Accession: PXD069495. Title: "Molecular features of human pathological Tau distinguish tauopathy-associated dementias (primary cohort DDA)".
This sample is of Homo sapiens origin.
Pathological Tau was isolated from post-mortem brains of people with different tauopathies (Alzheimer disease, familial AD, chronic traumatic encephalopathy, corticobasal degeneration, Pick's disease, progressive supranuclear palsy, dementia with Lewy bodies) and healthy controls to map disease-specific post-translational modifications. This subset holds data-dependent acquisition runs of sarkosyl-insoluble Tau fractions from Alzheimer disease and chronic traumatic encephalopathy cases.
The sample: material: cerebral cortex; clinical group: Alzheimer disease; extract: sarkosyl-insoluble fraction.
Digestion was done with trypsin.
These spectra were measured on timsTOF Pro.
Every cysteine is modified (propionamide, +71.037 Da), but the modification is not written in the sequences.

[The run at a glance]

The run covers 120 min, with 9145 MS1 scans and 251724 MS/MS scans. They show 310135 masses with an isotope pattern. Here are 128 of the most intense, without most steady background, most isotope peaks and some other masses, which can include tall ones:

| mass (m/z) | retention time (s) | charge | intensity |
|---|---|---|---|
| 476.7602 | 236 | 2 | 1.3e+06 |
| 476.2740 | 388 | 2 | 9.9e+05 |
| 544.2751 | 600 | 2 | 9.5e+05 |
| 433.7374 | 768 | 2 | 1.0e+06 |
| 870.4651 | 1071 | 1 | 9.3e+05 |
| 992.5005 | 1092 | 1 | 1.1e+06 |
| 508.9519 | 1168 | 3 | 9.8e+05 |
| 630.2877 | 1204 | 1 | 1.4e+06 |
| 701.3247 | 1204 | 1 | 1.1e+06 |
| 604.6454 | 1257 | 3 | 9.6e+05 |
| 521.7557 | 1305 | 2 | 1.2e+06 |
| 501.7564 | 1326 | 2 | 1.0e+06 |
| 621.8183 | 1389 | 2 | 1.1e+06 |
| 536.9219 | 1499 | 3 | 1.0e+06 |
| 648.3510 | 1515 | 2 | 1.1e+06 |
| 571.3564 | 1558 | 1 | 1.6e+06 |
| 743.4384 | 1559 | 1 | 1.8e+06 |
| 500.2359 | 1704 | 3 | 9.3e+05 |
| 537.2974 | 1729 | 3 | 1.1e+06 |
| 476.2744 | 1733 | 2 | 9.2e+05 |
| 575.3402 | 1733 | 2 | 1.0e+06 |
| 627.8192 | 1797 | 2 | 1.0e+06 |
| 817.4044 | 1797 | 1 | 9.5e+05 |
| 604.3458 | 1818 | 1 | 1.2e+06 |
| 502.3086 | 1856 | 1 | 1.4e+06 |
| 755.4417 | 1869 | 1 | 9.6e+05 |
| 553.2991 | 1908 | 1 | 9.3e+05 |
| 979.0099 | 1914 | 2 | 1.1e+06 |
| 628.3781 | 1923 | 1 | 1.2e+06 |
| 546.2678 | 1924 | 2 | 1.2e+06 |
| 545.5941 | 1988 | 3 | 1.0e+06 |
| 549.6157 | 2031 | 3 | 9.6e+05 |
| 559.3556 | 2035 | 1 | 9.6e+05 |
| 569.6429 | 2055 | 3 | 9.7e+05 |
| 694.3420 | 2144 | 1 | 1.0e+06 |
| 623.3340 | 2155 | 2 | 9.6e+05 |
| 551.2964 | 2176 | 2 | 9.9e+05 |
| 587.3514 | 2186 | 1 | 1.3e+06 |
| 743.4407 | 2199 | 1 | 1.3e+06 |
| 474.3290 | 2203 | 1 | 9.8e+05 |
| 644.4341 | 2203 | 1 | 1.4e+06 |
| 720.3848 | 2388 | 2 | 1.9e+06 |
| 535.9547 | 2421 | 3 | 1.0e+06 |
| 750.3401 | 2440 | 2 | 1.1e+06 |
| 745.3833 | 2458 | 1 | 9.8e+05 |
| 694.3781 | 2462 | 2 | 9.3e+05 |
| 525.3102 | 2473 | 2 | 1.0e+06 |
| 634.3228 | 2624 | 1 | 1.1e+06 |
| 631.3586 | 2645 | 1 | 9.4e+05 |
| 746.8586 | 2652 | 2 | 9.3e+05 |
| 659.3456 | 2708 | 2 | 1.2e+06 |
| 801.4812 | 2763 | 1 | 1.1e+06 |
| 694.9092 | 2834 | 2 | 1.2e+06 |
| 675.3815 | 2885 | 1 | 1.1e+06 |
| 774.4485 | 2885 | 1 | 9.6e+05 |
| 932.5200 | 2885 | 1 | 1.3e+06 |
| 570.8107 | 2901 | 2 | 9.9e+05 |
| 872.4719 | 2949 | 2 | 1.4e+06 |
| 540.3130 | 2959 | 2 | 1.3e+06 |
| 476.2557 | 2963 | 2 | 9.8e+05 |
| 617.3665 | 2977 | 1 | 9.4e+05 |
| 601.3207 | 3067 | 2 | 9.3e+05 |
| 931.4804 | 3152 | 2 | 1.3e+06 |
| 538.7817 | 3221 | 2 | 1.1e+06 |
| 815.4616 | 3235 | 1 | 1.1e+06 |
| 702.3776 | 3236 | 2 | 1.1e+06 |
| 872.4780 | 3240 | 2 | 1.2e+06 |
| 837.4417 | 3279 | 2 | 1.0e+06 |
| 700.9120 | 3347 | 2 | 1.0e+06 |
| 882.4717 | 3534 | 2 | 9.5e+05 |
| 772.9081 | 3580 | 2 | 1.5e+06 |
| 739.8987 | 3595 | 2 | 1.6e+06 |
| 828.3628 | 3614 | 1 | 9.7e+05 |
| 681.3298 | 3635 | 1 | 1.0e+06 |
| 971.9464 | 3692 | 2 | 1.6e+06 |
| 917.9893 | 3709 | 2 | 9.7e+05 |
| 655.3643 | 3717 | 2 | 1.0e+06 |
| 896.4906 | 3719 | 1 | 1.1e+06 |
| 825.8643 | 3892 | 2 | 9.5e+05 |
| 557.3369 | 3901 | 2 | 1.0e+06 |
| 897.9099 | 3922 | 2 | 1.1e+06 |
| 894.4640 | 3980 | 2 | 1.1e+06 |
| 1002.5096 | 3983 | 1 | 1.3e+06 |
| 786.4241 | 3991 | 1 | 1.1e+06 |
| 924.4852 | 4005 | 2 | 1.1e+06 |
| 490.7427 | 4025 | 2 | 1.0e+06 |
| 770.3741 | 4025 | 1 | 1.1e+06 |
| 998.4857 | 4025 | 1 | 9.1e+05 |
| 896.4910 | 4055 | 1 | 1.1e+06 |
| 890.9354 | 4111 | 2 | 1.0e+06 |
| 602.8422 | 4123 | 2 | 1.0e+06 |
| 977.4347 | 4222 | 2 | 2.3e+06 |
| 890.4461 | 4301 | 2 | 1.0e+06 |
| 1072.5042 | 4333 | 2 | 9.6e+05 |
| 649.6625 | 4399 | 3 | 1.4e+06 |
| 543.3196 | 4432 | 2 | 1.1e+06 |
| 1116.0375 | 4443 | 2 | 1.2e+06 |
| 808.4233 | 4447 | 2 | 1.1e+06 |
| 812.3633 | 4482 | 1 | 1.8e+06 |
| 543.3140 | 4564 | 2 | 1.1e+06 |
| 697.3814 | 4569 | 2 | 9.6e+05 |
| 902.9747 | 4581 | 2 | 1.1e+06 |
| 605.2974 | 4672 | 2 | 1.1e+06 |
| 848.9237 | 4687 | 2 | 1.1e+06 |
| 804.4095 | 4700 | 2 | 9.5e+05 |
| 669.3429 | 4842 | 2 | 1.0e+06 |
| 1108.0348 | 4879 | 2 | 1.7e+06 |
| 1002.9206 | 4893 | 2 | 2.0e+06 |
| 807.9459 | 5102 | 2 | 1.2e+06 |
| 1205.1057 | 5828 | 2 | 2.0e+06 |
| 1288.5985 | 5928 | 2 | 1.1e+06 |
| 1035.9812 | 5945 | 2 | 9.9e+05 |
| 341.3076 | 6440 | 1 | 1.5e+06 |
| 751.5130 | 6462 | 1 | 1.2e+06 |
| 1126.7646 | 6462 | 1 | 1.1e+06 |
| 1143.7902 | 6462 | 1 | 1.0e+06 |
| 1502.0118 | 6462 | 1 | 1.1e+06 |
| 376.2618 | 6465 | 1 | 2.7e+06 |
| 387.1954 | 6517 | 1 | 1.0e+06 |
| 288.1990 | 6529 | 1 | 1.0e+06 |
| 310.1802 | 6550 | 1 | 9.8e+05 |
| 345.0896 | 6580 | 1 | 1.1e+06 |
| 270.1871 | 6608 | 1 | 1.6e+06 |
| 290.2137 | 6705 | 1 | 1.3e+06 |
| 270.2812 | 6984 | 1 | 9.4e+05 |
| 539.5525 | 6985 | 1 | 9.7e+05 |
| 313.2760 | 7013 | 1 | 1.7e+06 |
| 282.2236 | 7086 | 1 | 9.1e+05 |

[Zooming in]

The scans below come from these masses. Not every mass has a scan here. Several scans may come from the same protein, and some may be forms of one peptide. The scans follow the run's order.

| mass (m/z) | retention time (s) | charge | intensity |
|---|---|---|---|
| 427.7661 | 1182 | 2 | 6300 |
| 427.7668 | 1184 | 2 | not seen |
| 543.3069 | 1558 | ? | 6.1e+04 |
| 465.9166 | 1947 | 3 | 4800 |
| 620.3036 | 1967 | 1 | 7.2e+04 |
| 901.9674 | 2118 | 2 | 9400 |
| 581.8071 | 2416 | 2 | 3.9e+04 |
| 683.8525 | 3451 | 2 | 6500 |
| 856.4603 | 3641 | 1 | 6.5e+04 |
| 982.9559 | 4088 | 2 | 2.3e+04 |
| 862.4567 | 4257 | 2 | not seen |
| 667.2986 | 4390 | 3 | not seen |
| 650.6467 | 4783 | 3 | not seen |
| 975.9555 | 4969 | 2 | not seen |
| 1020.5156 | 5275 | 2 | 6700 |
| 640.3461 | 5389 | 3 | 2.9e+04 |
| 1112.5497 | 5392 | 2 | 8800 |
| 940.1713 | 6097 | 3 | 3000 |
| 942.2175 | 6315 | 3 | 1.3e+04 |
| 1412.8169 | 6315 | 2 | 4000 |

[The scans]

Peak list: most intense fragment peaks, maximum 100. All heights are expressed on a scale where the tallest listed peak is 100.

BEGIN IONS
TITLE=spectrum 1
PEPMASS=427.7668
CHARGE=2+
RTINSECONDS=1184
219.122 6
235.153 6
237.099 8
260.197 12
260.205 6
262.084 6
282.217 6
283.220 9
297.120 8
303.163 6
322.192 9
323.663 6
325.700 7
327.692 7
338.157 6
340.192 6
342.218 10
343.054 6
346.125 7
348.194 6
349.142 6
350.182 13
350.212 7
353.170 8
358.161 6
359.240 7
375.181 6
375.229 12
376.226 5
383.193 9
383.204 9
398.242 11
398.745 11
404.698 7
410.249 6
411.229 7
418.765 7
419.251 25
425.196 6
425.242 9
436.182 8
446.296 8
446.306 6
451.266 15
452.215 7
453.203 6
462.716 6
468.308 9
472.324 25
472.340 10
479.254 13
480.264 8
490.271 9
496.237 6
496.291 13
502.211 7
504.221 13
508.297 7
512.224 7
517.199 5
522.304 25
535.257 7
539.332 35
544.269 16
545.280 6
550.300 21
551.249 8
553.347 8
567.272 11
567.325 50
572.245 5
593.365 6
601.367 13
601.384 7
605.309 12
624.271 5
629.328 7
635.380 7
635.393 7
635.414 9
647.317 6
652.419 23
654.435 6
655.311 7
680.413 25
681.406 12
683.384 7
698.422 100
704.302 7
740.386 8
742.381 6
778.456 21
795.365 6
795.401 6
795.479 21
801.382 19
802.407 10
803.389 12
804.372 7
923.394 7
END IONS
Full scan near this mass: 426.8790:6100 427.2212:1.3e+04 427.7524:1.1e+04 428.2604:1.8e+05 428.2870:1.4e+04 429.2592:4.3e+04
Best hit: RPELALR 99%
Source protein: Chronophin (PDXP, Q96GD0)
Peak annotations: 359.24 -> y(3); 383.20 -> b(3); 419.25 -> precursor-NH3^2; 472.32 -> y(4); 496.29 -> b(4); 539.33 -> a(5); 550.30 -> b(5)-NH3; 567.33 -> b(5); 601.37 -> y(5); 652.42 -> a(6); 680.41 -> b(6); 698.42 -> y(6)

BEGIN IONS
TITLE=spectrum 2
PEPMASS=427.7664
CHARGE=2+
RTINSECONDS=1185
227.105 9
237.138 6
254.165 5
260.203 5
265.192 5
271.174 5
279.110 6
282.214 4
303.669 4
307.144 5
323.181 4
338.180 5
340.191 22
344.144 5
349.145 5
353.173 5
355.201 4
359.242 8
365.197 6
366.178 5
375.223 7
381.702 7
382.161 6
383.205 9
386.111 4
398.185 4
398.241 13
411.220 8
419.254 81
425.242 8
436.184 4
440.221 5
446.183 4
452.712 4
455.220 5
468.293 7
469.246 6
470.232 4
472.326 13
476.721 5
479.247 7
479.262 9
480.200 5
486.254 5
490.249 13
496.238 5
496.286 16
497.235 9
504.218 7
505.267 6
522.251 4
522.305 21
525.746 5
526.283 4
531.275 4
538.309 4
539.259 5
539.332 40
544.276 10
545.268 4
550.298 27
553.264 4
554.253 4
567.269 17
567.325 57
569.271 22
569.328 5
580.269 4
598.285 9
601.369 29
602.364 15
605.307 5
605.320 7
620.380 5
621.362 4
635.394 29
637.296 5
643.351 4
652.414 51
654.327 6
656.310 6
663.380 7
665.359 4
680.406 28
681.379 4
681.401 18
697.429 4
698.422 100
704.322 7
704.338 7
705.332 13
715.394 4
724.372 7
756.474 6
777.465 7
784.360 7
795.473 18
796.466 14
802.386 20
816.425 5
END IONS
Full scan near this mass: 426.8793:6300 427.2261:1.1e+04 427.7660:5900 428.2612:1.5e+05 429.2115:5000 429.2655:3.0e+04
Same precursor as scan 1 and at about the same time. Shared peaks include that scan's b(3), b(4), b(5), b(6), y(3), y(4), y(5) and y(6).
Best hit: RPELALR 99%
Source protein: Chronophin (PDXP, Q96GD0)
Peak annotations: 237.14 -> b(2)-NH3; 254.17 -> b(2); 340.19 -> int PEL; 359.24 -> y(3); 365.20 -> b(3)-H2O; 366.18 -> b(3)-NH3; 383.21 -> b(3); 419.25 -> precursor-NH3^2; 468.29 -> a(4); 472.33 -> y(4); 479.26 -> b(4)-NH3; 496.29 -> b(4); 539.33 -> a(5); 550.30 -> b(5)-NH3; 567.33 -> b(5); 601.37 -> y(5); 652.41 -> a(6); 663.38 -> b(6)-NH3; 680.41 -> b(6); 681.40 -> y(6)-NH3; 698.42 -> y(6)

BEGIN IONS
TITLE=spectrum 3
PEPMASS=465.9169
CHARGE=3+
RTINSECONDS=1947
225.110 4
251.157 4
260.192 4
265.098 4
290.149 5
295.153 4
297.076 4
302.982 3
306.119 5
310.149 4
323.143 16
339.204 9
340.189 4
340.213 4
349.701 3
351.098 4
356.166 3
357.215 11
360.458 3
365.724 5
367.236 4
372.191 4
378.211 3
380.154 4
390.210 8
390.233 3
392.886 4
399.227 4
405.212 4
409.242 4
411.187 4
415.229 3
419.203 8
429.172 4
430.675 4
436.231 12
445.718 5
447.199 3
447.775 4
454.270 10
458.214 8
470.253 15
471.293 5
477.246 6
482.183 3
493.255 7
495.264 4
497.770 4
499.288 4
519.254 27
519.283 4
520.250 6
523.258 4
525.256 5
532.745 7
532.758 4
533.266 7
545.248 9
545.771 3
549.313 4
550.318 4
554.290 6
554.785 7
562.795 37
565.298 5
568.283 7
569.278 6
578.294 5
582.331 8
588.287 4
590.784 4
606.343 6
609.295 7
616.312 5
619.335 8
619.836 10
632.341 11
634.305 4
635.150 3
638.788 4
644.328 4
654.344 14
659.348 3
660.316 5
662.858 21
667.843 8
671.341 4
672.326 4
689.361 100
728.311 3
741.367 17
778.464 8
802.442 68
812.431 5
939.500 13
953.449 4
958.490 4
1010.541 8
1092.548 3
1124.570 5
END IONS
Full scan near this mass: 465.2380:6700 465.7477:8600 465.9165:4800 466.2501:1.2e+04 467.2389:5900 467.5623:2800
Best hit: ASINAHLGIEQSR 99%
Source protein: Casein kinase I isoform alpha (CSNK1A1, P48729) (or a close relative)
Peak annotations: 390.21 -> y(3); 436.23 -> int INAH; 470.25 -> y(8)^2; 495.26 -> b(10)-NH3^2; 519.25 -> y(4); 554.29 -> y(10)-NH3^2; 562.80 -> y(10)^2; 619.34 -> y(11)^2; 619.84 -> y(11)^2 isotope; 632.34 -> y(5); 654.34 -> y(12)-NH3^2; 662.86 -> y(12)^2; 671.34 -> y(6)-H2O; 672.33 -> y(6)-NH3; 689.36 -> y(6); 802.44 -> y(7); 939.50 -> y(8); 1010.54 -> y(9); 1124.57 -> y(10)

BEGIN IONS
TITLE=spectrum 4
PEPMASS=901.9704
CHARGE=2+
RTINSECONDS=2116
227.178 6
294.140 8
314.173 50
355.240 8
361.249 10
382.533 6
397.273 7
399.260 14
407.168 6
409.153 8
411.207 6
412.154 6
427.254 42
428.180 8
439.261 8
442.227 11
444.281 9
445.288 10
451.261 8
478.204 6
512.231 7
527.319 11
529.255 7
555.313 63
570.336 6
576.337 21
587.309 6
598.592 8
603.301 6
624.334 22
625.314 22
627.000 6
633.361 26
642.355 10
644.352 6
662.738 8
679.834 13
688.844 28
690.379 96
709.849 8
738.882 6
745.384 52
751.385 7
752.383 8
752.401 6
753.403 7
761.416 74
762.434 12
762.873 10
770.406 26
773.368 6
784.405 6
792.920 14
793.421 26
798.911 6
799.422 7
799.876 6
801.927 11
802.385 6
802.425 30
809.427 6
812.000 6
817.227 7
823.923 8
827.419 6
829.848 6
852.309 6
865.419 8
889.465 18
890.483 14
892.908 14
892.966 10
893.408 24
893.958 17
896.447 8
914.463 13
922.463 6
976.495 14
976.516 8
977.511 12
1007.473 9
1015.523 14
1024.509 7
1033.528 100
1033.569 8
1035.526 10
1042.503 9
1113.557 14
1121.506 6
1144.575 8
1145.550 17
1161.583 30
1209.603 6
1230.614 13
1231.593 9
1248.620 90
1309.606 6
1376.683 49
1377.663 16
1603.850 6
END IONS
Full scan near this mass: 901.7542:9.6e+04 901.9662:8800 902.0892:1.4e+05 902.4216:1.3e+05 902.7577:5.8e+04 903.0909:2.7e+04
Best hit: EAILQSKEGECQQLR 85%
Source protein: FYVE and coiled-coil domain-containing protein 1 (FYCO1, Q9BQS8)
Peak annotations: 314.17 -> b(3); 355.24 -> int ILQ; 427.25 -> b(4); 555.31 -> b(5); 624.33 -> b(6)-H2O; 625.31 -> b(6)-NH3; 642.36 -> b(6); 679.83 -> y(11)-H2O^2; 688.84 -> y(11)^2; 745.38 -> y(12)^2; 792.92 -> y(13)-H2O^2; 793.42 -> y(13)-NH3^2; 801.93 -> y(13)^2; 892.97 -> precursor-H2O^2; 1144.58 -> y(9)-NH3; 1161.58 -> y(9); 1230.61 -> y(10)-H2O; 1231.59 -> y(10)-NH3; 1248.62 -> y(10); 1376.68 -> y(11)

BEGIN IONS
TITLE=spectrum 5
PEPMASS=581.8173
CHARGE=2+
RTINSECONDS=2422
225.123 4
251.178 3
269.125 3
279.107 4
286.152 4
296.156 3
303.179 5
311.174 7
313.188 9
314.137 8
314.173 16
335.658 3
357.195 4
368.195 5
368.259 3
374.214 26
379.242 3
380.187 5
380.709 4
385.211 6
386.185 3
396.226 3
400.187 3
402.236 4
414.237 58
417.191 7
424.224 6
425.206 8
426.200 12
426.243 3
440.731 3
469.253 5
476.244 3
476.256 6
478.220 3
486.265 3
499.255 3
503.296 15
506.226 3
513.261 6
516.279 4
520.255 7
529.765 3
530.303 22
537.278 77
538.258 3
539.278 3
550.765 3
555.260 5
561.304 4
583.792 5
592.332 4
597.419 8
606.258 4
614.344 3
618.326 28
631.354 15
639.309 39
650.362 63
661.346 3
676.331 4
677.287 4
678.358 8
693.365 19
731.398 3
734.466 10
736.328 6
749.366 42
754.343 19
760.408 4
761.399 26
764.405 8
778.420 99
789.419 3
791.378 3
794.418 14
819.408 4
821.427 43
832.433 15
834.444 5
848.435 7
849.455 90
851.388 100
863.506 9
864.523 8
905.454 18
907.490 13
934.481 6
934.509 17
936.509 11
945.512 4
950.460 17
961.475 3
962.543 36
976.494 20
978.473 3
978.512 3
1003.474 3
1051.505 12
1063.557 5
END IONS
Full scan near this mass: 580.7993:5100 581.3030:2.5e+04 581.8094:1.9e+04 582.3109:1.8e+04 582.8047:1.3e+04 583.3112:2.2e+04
Best hit: AELAQIYAQR 99%
Source protein: Omega-amidase NIT2 (NIT2, Q9NQR4)
Peak annotations: 286.15 -> y(2)-NH3; 296.16 -> b(3)-H2O; 303.18 -> y(2); 313.19 -> int LAQ; 314.17 -> b(3); 357.20 -> y(3)-NH3; 374.21 -> y(3); 385.21 -> b(4); 513.26 -> b(5); 520.26 -> y(4)-NH3; 537.28 -> y(4); 650.36 -> y(5); 761.40 -> y(6)-NH3; 778.42 -> y(6); 789.42 -> b(7); 832.43 -> y(7)-NH3; 849.46 -> y(7); 945.51 -> y(8)-NH3; 962.54 -> y(8)

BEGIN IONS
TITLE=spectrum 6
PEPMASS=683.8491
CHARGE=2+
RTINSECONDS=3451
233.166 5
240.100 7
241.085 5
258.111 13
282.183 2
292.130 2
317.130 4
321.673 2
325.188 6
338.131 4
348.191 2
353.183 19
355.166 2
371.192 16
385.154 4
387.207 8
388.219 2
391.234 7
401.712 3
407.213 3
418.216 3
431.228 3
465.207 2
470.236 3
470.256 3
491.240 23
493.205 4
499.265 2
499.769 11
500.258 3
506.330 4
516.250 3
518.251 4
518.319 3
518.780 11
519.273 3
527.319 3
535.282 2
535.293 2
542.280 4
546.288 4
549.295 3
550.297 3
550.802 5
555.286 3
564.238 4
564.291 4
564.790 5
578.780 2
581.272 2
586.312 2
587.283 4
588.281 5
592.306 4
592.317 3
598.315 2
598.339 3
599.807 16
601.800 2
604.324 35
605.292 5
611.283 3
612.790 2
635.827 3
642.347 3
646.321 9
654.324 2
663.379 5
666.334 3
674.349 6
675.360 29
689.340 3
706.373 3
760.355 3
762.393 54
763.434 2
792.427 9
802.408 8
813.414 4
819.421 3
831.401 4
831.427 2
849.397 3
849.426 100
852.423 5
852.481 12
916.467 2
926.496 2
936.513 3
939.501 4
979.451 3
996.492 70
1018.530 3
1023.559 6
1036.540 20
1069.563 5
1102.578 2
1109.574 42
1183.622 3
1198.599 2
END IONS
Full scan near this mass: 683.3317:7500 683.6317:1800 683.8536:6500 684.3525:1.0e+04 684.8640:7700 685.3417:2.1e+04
Best hit: EQLFSSALCAAR 99%
Source protein: Chronophin (PDXP, Q96GD0)
Peak annotations: 240.10 -> b(2)-H2O; 241.09 -> b(2)-NH3; 258.11 -> b(2); 317.13 -> int CAA; 348.19 -> int LFS; 353.18 -> b(3)-H2O; 371.19 -> b(3); 491.24 -> y(4); 546.29 -> y(10)-H2O^2; 555.29 -> y(10)^2; 587.28 -> b(5)-H2O; 604.32 -> y(5); 605.29 -> b(5); 675.36 -> y(6); 762.39 -> y(7); 849.43 -> y(8); 996.49 -> y(9); 1109.57 -> y(10)

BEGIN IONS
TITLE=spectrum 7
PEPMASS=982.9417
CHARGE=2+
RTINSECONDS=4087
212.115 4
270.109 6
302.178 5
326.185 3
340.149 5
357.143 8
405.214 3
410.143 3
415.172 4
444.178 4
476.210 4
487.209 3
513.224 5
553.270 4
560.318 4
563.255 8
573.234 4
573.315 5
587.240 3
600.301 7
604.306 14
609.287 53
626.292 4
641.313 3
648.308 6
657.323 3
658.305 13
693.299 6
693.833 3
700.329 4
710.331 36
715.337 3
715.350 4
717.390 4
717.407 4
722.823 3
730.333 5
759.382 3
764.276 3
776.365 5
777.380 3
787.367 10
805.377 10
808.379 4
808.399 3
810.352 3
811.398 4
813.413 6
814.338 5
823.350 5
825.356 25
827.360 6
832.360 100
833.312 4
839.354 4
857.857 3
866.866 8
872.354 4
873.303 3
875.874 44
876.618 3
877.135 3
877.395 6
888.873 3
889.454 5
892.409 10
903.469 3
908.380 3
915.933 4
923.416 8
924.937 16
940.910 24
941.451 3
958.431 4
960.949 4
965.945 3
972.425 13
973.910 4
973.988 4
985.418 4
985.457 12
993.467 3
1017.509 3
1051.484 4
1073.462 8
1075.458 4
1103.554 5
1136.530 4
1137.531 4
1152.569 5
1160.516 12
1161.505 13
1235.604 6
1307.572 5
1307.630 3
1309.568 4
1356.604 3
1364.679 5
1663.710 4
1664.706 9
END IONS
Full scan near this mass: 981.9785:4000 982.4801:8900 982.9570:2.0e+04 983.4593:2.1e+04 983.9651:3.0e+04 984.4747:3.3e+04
Best hit: TLSPGDSFSTFDTPYCR 99%
Source protein: Omega-amidase NIT2 (NIT2, Q9NQR4)
Peak annotations: 270.11 -> int PGD; 357.14 -> int SPGD; 553.27 -> b(6)-H2O; 609.29 -> y(4); 658.31 -> b(7); 693.30 -> y(5)-NH3; 710.33 -> y(5); 777.38 -> a(8); 787.37 -> b(8)-H2O; 805.38 -> b(8); 823.35 -> y(14)-H2O^2; 825.36 -> y(6); 832.36 -> y(14)^2; 866.87 -> y(15)-H2O^2; 875.87 -> y(15)^2; 892.41 -> b(9); 923.42 -> y(16)-H2O^2; 972.43 -> y(7); 993.47 -> b(10); 1073.46 -> y(8); 1160.52 -> y(9); 1307.57 -> y(10); 1356.60 -> b(13); 1663.71 -> y(14)

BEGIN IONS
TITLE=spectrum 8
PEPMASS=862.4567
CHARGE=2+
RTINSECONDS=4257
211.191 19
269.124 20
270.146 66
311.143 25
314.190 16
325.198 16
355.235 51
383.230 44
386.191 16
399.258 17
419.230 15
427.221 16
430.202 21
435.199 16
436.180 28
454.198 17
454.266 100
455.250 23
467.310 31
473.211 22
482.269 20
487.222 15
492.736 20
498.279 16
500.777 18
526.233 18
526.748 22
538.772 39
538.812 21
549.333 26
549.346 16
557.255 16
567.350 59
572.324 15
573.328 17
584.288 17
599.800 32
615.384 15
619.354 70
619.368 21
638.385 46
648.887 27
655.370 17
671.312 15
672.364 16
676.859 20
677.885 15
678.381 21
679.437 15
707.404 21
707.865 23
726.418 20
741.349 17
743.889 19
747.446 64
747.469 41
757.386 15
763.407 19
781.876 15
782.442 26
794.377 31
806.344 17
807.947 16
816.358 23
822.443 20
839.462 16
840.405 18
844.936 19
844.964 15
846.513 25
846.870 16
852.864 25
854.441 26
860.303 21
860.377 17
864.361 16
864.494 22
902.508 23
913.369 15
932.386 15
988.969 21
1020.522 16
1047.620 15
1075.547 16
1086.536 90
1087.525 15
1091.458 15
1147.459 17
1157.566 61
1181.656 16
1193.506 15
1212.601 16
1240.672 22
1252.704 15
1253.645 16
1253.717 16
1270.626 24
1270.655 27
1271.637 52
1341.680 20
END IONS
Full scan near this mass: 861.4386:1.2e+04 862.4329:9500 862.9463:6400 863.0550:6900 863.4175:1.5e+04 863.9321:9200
Best hit: TPALALASGPCVYVYK 90%
Source protein: BBSome complex member BBS1 (BBS1, Q8NFJ9)
Peak annotations: 270.15 -> b(3); 355.24 -> a(4); 383.23 -> b(4); 454.27 -> b(5); 549.35 -> b(6)-H2O; 567.35 -> b(6); 638.39 -> b(7); 707.40 -> b(8)-H2O; 763.41 -> y(14)^2; 782.44 -> b(9); 1086.54 -> y(9); 1157.57 -> y(10); 1253.65 -> y(11)-NH3; 1270.66 -> y(11); 1341.68 -> y(12)

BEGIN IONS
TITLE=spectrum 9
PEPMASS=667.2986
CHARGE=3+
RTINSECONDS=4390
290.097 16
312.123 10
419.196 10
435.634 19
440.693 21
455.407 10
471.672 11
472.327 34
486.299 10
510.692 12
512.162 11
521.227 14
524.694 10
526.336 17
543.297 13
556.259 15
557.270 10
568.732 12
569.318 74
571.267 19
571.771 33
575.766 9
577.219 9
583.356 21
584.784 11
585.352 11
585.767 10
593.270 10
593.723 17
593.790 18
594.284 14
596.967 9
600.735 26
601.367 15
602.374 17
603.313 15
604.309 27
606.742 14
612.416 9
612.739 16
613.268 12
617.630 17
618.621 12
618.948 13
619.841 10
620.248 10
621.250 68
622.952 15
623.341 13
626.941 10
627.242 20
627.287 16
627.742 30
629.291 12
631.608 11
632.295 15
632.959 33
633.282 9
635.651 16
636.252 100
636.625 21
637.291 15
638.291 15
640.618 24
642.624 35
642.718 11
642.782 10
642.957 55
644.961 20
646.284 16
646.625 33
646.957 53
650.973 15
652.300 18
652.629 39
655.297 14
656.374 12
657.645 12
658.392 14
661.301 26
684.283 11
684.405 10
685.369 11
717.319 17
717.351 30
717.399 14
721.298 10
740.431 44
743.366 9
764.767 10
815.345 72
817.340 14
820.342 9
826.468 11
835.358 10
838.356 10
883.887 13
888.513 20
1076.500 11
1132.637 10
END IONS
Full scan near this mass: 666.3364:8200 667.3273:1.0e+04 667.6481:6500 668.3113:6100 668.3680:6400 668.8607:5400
Best hit: none found

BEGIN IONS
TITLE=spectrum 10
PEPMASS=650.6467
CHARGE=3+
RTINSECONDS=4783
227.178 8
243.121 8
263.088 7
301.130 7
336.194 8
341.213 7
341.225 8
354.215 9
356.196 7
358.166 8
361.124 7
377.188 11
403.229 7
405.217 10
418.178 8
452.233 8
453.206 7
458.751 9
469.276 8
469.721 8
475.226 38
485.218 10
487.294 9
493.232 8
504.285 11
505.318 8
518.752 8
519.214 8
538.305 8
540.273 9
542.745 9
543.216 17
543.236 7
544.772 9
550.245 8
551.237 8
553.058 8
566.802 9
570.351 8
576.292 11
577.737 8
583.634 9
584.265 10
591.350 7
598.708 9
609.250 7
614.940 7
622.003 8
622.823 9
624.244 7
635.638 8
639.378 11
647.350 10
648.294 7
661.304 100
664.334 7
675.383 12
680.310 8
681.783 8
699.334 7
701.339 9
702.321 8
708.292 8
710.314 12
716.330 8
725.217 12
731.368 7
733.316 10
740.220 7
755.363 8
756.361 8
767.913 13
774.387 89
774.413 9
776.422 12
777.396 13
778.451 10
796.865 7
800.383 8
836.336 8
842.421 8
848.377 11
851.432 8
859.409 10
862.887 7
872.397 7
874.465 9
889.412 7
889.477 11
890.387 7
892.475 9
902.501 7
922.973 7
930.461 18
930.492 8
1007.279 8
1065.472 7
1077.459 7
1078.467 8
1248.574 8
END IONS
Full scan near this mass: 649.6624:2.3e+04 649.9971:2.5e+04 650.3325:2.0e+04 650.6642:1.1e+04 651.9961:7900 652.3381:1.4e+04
Best hit: AQGVLFDCDGVLWNGER 99%
Source protein: Chronophin (PDXP, Q96GD0)
Peak annotations: 356.20 -> b(4); 469.28 -> b(5); 475.23 -> y(4); 661.30 -> y(5); 731.37 -> b(7); 774.39 -> y(6); 930.49 -> y(8); 1077.46 -> b(10); 1078.47 -> b(10) isotope

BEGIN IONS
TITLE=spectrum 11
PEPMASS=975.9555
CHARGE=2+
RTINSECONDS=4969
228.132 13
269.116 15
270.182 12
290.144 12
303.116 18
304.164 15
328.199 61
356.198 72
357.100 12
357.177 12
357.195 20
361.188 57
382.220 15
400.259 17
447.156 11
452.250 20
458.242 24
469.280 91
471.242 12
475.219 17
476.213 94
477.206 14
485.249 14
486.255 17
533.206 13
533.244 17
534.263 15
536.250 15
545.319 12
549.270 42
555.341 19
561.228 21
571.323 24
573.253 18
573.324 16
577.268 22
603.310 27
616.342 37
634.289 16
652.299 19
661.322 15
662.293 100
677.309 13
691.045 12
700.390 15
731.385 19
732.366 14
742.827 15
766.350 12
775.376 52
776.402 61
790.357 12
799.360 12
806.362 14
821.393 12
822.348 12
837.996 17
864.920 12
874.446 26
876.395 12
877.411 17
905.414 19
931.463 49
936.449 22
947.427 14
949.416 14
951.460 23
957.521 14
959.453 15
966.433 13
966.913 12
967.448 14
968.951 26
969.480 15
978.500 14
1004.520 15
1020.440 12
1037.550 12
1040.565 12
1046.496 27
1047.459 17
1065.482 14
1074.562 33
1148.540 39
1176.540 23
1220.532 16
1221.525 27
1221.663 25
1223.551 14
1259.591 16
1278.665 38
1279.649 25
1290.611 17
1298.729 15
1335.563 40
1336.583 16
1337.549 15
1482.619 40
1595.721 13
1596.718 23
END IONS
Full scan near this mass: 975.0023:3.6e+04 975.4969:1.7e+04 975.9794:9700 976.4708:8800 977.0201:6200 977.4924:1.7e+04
Against scan 10, the neutral mass is about 0.98 Da heavier. Recurring here: that scan's b(4), b(5) and b(7). Shifted by that mass: that scan's y(4) to 476.21, y(5) to 662.29, y(6) to 775.38, y(8) to 931.46.
Best hit: AQGVLFDCDGVLWN(deam)GER 99%
Source protein: Chronophin (PDXP, Q96GD0)
Peak annotations: 270.18 -> int GVL; 304.16 -> y(2); 328.20 -> a(4); 356.20 -> b(4); 361.19 -> y(3); 452.25 -> b(5)-NH3; 469.28 -> b(5); 476.21 -> y(4); 616.34 -> b(6); 662.29 -> y(5); 731.39 -> b(7); 775.38 -> y(6); 874.45 -> y(7); 876.40 -> y(15)^2; 905.41 -> b(8); 931.46 -> y(8); 967.45 -> precursor-NH3^2; 1020.44 -> b(9); 1046.50 -> y(9); 1148.54 -> a(11); 1176.54 -> b(11); 1220.53 -> y(10); 1335.56 -> y(11); 1482.62 -> y(12); 1595.72 -> y(13); 1596.72 -> y(13) isotope

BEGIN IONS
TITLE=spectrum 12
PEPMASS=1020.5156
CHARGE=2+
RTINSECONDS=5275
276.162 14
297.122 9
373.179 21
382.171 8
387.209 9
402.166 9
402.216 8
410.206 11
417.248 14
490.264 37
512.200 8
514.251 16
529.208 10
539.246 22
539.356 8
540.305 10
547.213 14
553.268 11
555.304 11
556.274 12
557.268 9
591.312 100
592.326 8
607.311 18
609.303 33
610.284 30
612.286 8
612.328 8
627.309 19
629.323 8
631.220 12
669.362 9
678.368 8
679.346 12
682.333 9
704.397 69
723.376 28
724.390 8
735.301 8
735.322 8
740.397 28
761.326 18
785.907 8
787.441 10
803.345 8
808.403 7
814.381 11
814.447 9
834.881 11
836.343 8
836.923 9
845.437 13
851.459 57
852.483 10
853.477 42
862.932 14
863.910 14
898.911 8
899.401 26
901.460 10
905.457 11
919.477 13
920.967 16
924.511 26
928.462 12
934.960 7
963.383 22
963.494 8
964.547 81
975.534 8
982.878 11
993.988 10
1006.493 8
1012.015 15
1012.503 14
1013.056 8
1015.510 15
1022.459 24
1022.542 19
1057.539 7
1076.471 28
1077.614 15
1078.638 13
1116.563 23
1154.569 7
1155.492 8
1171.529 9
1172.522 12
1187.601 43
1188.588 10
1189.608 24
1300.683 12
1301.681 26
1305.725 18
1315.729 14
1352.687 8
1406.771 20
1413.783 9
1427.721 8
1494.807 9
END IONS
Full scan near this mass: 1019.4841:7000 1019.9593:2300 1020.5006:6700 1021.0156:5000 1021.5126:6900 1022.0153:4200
Best hit: DSIGCSTNNILFLTDVTR 99%
Source protein: Enolase-phosphatase E1 (ENOPH1, Q9UHY7)
Peak annotations: 276.16 -> y(2); 373.18 -> b(4); 490.26 -> y(4); 529.21 -> b(5)-H2O; 547.21 -> b(5); 591.31 -> y(5); 704.40 -> y(6); 735.30 -> b(7); 851.46 -> y(7); 862.93 -> y(15)^2; 919.48 -> y(16)^2; 963.38 -> b(9); 964.55 -> y(8); 1076.47 -> b(10); 1077.61 -> y(9); 1171.53 -> b(11)-H2O; 1172.52 -> b(11)-NH3; 1305.73 -> y(11); 1406.77 -> y(12)

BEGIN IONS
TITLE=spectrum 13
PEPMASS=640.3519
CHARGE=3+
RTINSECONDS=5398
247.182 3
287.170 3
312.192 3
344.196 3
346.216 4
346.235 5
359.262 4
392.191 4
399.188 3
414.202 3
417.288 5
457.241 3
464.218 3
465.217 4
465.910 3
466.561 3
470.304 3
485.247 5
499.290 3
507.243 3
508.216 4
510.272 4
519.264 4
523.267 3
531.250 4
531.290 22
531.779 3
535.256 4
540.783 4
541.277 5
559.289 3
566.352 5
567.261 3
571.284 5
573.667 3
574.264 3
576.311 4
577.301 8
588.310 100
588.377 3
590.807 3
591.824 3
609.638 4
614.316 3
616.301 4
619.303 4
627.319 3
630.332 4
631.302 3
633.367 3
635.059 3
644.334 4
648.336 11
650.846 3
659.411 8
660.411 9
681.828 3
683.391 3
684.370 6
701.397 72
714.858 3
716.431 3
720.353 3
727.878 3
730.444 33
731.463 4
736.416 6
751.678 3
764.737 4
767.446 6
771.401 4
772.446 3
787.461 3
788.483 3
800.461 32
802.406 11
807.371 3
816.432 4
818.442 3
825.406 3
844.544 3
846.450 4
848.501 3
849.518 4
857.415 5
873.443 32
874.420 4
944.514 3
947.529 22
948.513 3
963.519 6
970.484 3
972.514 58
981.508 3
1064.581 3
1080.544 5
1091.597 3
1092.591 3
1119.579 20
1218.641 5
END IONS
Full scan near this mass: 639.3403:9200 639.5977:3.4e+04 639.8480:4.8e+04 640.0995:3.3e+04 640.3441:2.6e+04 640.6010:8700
Best hit: LPGPPDAPGAVFVLGGEGLR 90%
Source protein: Chronophin (PDXP, Q96GD0)
Peak annotations: 457.24 -> y(4)-NH3; 531.29 -> y(5); 559.29 -> b(6)-H2O; 571.28 -> y(6)-NH3; 577.30 -> b(6); 588.31 -> y(6); 630.33 -> b(7)-H2O; 648.34 -> b(7); 683.39 -> y(7)-H2O; 684.37 -> y(7)-NH3; 701.40 -> y(7); 800.46 -> y(8); 802.41 -> b(9); 846.45 -> y(18)-NH3^2; 873.44 -> b(10); 944.51 -> a(11); 947.53 -> y(9); 972.51 -> b(11); 1119.58 -> b(12); 1218.64 -> b(13)

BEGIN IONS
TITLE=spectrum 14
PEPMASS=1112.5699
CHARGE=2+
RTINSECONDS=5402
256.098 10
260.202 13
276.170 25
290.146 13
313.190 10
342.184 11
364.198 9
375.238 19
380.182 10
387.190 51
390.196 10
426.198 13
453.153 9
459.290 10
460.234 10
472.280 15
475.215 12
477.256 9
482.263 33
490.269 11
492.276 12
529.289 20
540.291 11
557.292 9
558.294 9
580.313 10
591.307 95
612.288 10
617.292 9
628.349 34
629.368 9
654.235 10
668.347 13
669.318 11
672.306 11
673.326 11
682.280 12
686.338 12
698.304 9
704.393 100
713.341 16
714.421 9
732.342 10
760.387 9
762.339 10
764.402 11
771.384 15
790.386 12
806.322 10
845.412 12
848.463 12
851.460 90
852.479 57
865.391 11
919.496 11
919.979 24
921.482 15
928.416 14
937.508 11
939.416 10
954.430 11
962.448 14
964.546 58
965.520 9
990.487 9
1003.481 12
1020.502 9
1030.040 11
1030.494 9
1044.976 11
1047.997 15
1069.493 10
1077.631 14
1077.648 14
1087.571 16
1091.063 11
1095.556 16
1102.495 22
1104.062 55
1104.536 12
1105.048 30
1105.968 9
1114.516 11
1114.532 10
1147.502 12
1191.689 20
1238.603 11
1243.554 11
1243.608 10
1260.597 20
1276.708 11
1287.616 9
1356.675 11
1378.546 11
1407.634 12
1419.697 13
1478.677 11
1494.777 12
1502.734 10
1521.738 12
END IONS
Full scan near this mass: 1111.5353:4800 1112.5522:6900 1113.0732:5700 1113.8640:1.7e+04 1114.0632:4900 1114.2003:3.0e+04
Compared with scan 12, this peptide measures about 184.11 Da heavier. Recurring here: that scan's y(2), y(4), y(5), y(6), y(7), y(8), y(9) and y(16)^2. Moved by the same mass: scan 12's b(4) to 557.29 (b(6) here), b(9) to 1147.50 (b(11) here), b(10) to 1260.60 (b(12) here).
Best hit: IADSIGCSTNNILFLTDVTR 99%
Source protein: Enolase-phosphatase E1 (ENOPH1, Q9UHY7)
Peak annotations: 276.17 -> y(2); 375.24 -> y(3); 387.19 -> b(4); 482.26 -> b(5)-H2O; 490.27 -> y(4); 557.29 -> b(6); 591.31 -> y(5); 704.39 -> y(6); 713.34 -> b(7)-H2O; 851.46 -> y(7); 919.50 -> y(16)^2; 964.55 -> y(8); 1020.50 -> y(18)^2; 1077.63 -> y(9); 1104.06 -> precursor-NH3^2; 1147.50 -> b(11); 1191.69 -> y(10); 1243.55 -> b(12)-NH3; 1260.60 -> b(12); 1502.73 -> b(14)-H2O

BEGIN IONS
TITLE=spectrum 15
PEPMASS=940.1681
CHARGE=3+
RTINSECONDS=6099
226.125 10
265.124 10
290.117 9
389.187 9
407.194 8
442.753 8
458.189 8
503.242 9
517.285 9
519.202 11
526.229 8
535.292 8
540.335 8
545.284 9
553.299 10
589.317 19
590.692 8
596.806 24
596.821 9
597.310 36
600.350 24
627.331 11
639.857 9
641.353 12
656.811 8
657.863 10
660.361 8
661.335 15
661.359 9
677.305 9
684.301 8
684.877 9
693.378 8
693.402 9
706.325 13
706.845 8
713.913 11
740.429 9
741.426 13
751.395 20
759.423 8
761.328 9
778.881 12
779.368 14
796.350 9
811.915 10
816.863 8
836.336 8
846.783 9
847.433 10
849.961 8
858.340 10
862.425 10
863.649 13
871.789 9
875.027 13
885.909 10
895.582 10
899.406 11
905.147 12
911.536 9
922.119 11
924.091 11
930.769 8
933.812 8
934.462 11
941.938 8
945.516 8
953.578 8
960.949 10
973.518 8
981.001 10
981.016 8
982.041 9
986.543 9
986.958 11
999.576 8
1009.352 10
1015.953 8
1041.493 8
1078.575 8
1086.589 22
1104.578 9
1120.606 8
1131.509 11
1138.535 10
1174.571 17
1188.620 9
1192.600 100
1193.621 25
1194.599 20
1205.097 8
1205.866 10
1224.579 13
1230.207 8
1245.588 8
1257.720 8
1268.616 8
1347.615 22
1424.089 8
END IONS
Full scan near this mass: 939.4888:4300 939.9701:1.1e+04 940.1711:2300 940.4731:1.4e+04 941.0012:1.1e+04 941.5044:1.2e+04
Best hit: TISSSLAVVDLIDAIQPGCINYDLVK 90%
Source protein: Plastin-3 (PLS3, P13797)
Peak annotations: 589.32 -> b(6); 596.81 -> y(10)^2; 660.36 -> b(7); 751.40 -> y(6); 759.42 -> b(8); 973.52 -> b(10); 981.00 -> y(17)^2; 1086.59 -> b(11); 1192.60 -> y(10)

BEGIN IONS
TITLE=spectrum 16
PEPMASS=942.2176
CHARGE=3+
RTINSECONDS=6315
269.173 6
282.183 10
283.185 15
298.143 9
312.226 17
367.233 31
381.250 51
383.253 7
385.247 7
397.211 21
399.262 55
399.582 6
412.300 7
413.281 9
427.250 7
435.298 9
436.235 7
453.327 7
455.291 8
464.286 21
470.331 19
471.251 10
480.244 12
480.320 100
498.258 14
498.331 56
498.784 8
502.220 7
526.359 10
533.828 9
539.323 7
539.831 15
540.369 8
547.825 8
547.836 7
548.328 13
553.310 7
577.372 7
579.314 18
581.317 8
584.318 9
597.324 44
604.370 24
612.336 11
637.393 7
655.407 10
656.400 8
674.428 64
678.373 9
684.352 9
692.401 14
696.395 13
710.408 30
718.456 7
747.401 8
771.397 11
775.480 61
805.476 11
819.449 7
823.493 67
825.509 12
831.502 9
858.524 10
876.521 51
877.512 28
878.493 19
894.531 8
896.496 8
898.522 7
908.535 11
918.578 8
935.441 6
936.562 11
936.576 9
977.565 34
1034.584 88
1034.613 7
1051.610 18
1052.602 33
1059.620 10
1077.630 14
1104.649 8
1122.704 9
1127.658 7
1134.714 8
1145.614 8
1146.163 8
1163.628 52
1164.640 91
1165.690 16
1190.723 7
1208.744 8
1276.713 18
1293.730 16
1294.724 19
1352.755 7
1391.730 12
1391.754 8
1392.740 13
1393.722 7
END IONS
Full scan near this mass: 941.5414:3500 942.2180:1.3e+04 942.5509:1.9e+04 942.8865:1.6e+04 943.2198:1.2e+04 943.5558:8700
Best hit: VVLSVPAEVTVILLDIEGTTTPIAFVK 99%
Source protein: Enolase-phosphatase E1 (ENOPH1, Q9UHY7)
Peak annotations: 282.18 -> int PIA; 312.23 -> b(3); 381.25 -> b(4)-H2O; 397.21 -> int VPAE; 399.26 -> b(4); 464.29 -> y(4); 470.33 -> a(5); 480.32 -> b(5)-H2O; 498.26 -> int PAEVT; 498.33 -> b(5); 577.37 -> y(5); 597.32 -> int PAEVTV; 674.43 -> y(6); 775.48 -> y(7); 858.52 -> y(8)-H2O; 876.52 -> y(8); 894.53 -> b(9); 977.57 -> y(9); 1034.58 -> y(10); 1145.61 -> y(11)-H2O; 1163.63 -> y(11); 1276.71 -> y(12); 1391.73 -> y(13); 1392.74 -> y(13) isotope

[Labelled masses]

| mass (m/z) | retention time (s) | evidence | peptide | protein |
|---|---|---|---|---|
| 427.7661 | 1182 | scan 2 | RPELALR | PDXP |
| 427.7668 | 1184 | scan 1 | RPELALR | PDXP |
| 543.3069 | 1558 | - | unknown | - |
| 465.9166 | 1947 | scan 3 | ASINAHLGIEQSR | CSNK1A1 (or a close relative) |
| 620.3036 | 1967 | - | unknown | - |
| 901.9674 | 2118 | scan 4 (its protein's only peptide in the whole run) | EAILQSKEGECQQLR | FYCO1 (rests on one peptide) |
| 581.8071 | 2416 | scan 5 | AELAQIYAQR | NIT2 |
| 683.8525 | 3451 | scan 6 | EQLFSSALCAAR | PDXP |
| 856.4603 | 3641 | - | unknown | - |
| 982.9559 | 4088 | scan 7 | TLSPGDSFSTFDTPYCR | NIT2 |
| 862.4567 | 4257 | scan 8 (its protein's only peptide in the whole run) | TPALALASGPCVYVYK | BBS1 (rests on one peptide) |
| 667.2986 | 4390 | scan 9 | unknown | - |
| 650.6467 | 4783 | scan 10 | AQGVLFDCDGVLWNGER | PDXP |
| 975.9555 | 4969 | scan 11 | AQGVLFDCDGVLWN(deam)GER | PDXP |
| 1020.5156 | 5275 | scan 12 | DSIGCSTNNILFLTDVTR | ENOPH1 |
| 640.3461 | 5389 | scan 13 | LPGPPDAPGAVFVLGGEGLR | PDXP |
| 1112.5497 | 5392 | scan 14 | IADSIGCSTNNILFLTDVTR | ENOPH1 |
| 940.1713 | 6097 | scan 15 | TISSSLAVVDLIDAIQPGCINYDLVK | PLS3 |
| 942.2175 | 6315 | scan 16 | VVLSVPAEVTVILLDIEGTTTPIAFVK | ENOPH1 |
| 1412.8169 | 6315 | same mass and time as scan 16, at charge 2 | VVLSVPAEVTVILLDIEGTTTPIAFVK | ENOPH1 |

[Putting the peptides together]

- Scans 1, 2, 6, 10, 11 and 13: 4 peptides of Chronophin (PDXP, Q96GD0). These scans cover residues 19-35, 65-71, 83-94 and 100-119 of its 296 residues.
- Scans 5 and 7: 2 peptides of Omega-amidase NIT2 (NIT2, Q9NQR4). These scans cover residues 131-147 and 159-168 of its 276 residues.
- Scans 12, 14 and 16: 3 peptides of Enolase-phosphatase E1 (ENOPH1, Q9UHY7). These scans cover residues 2-28 and 196-215 of its 261 residues.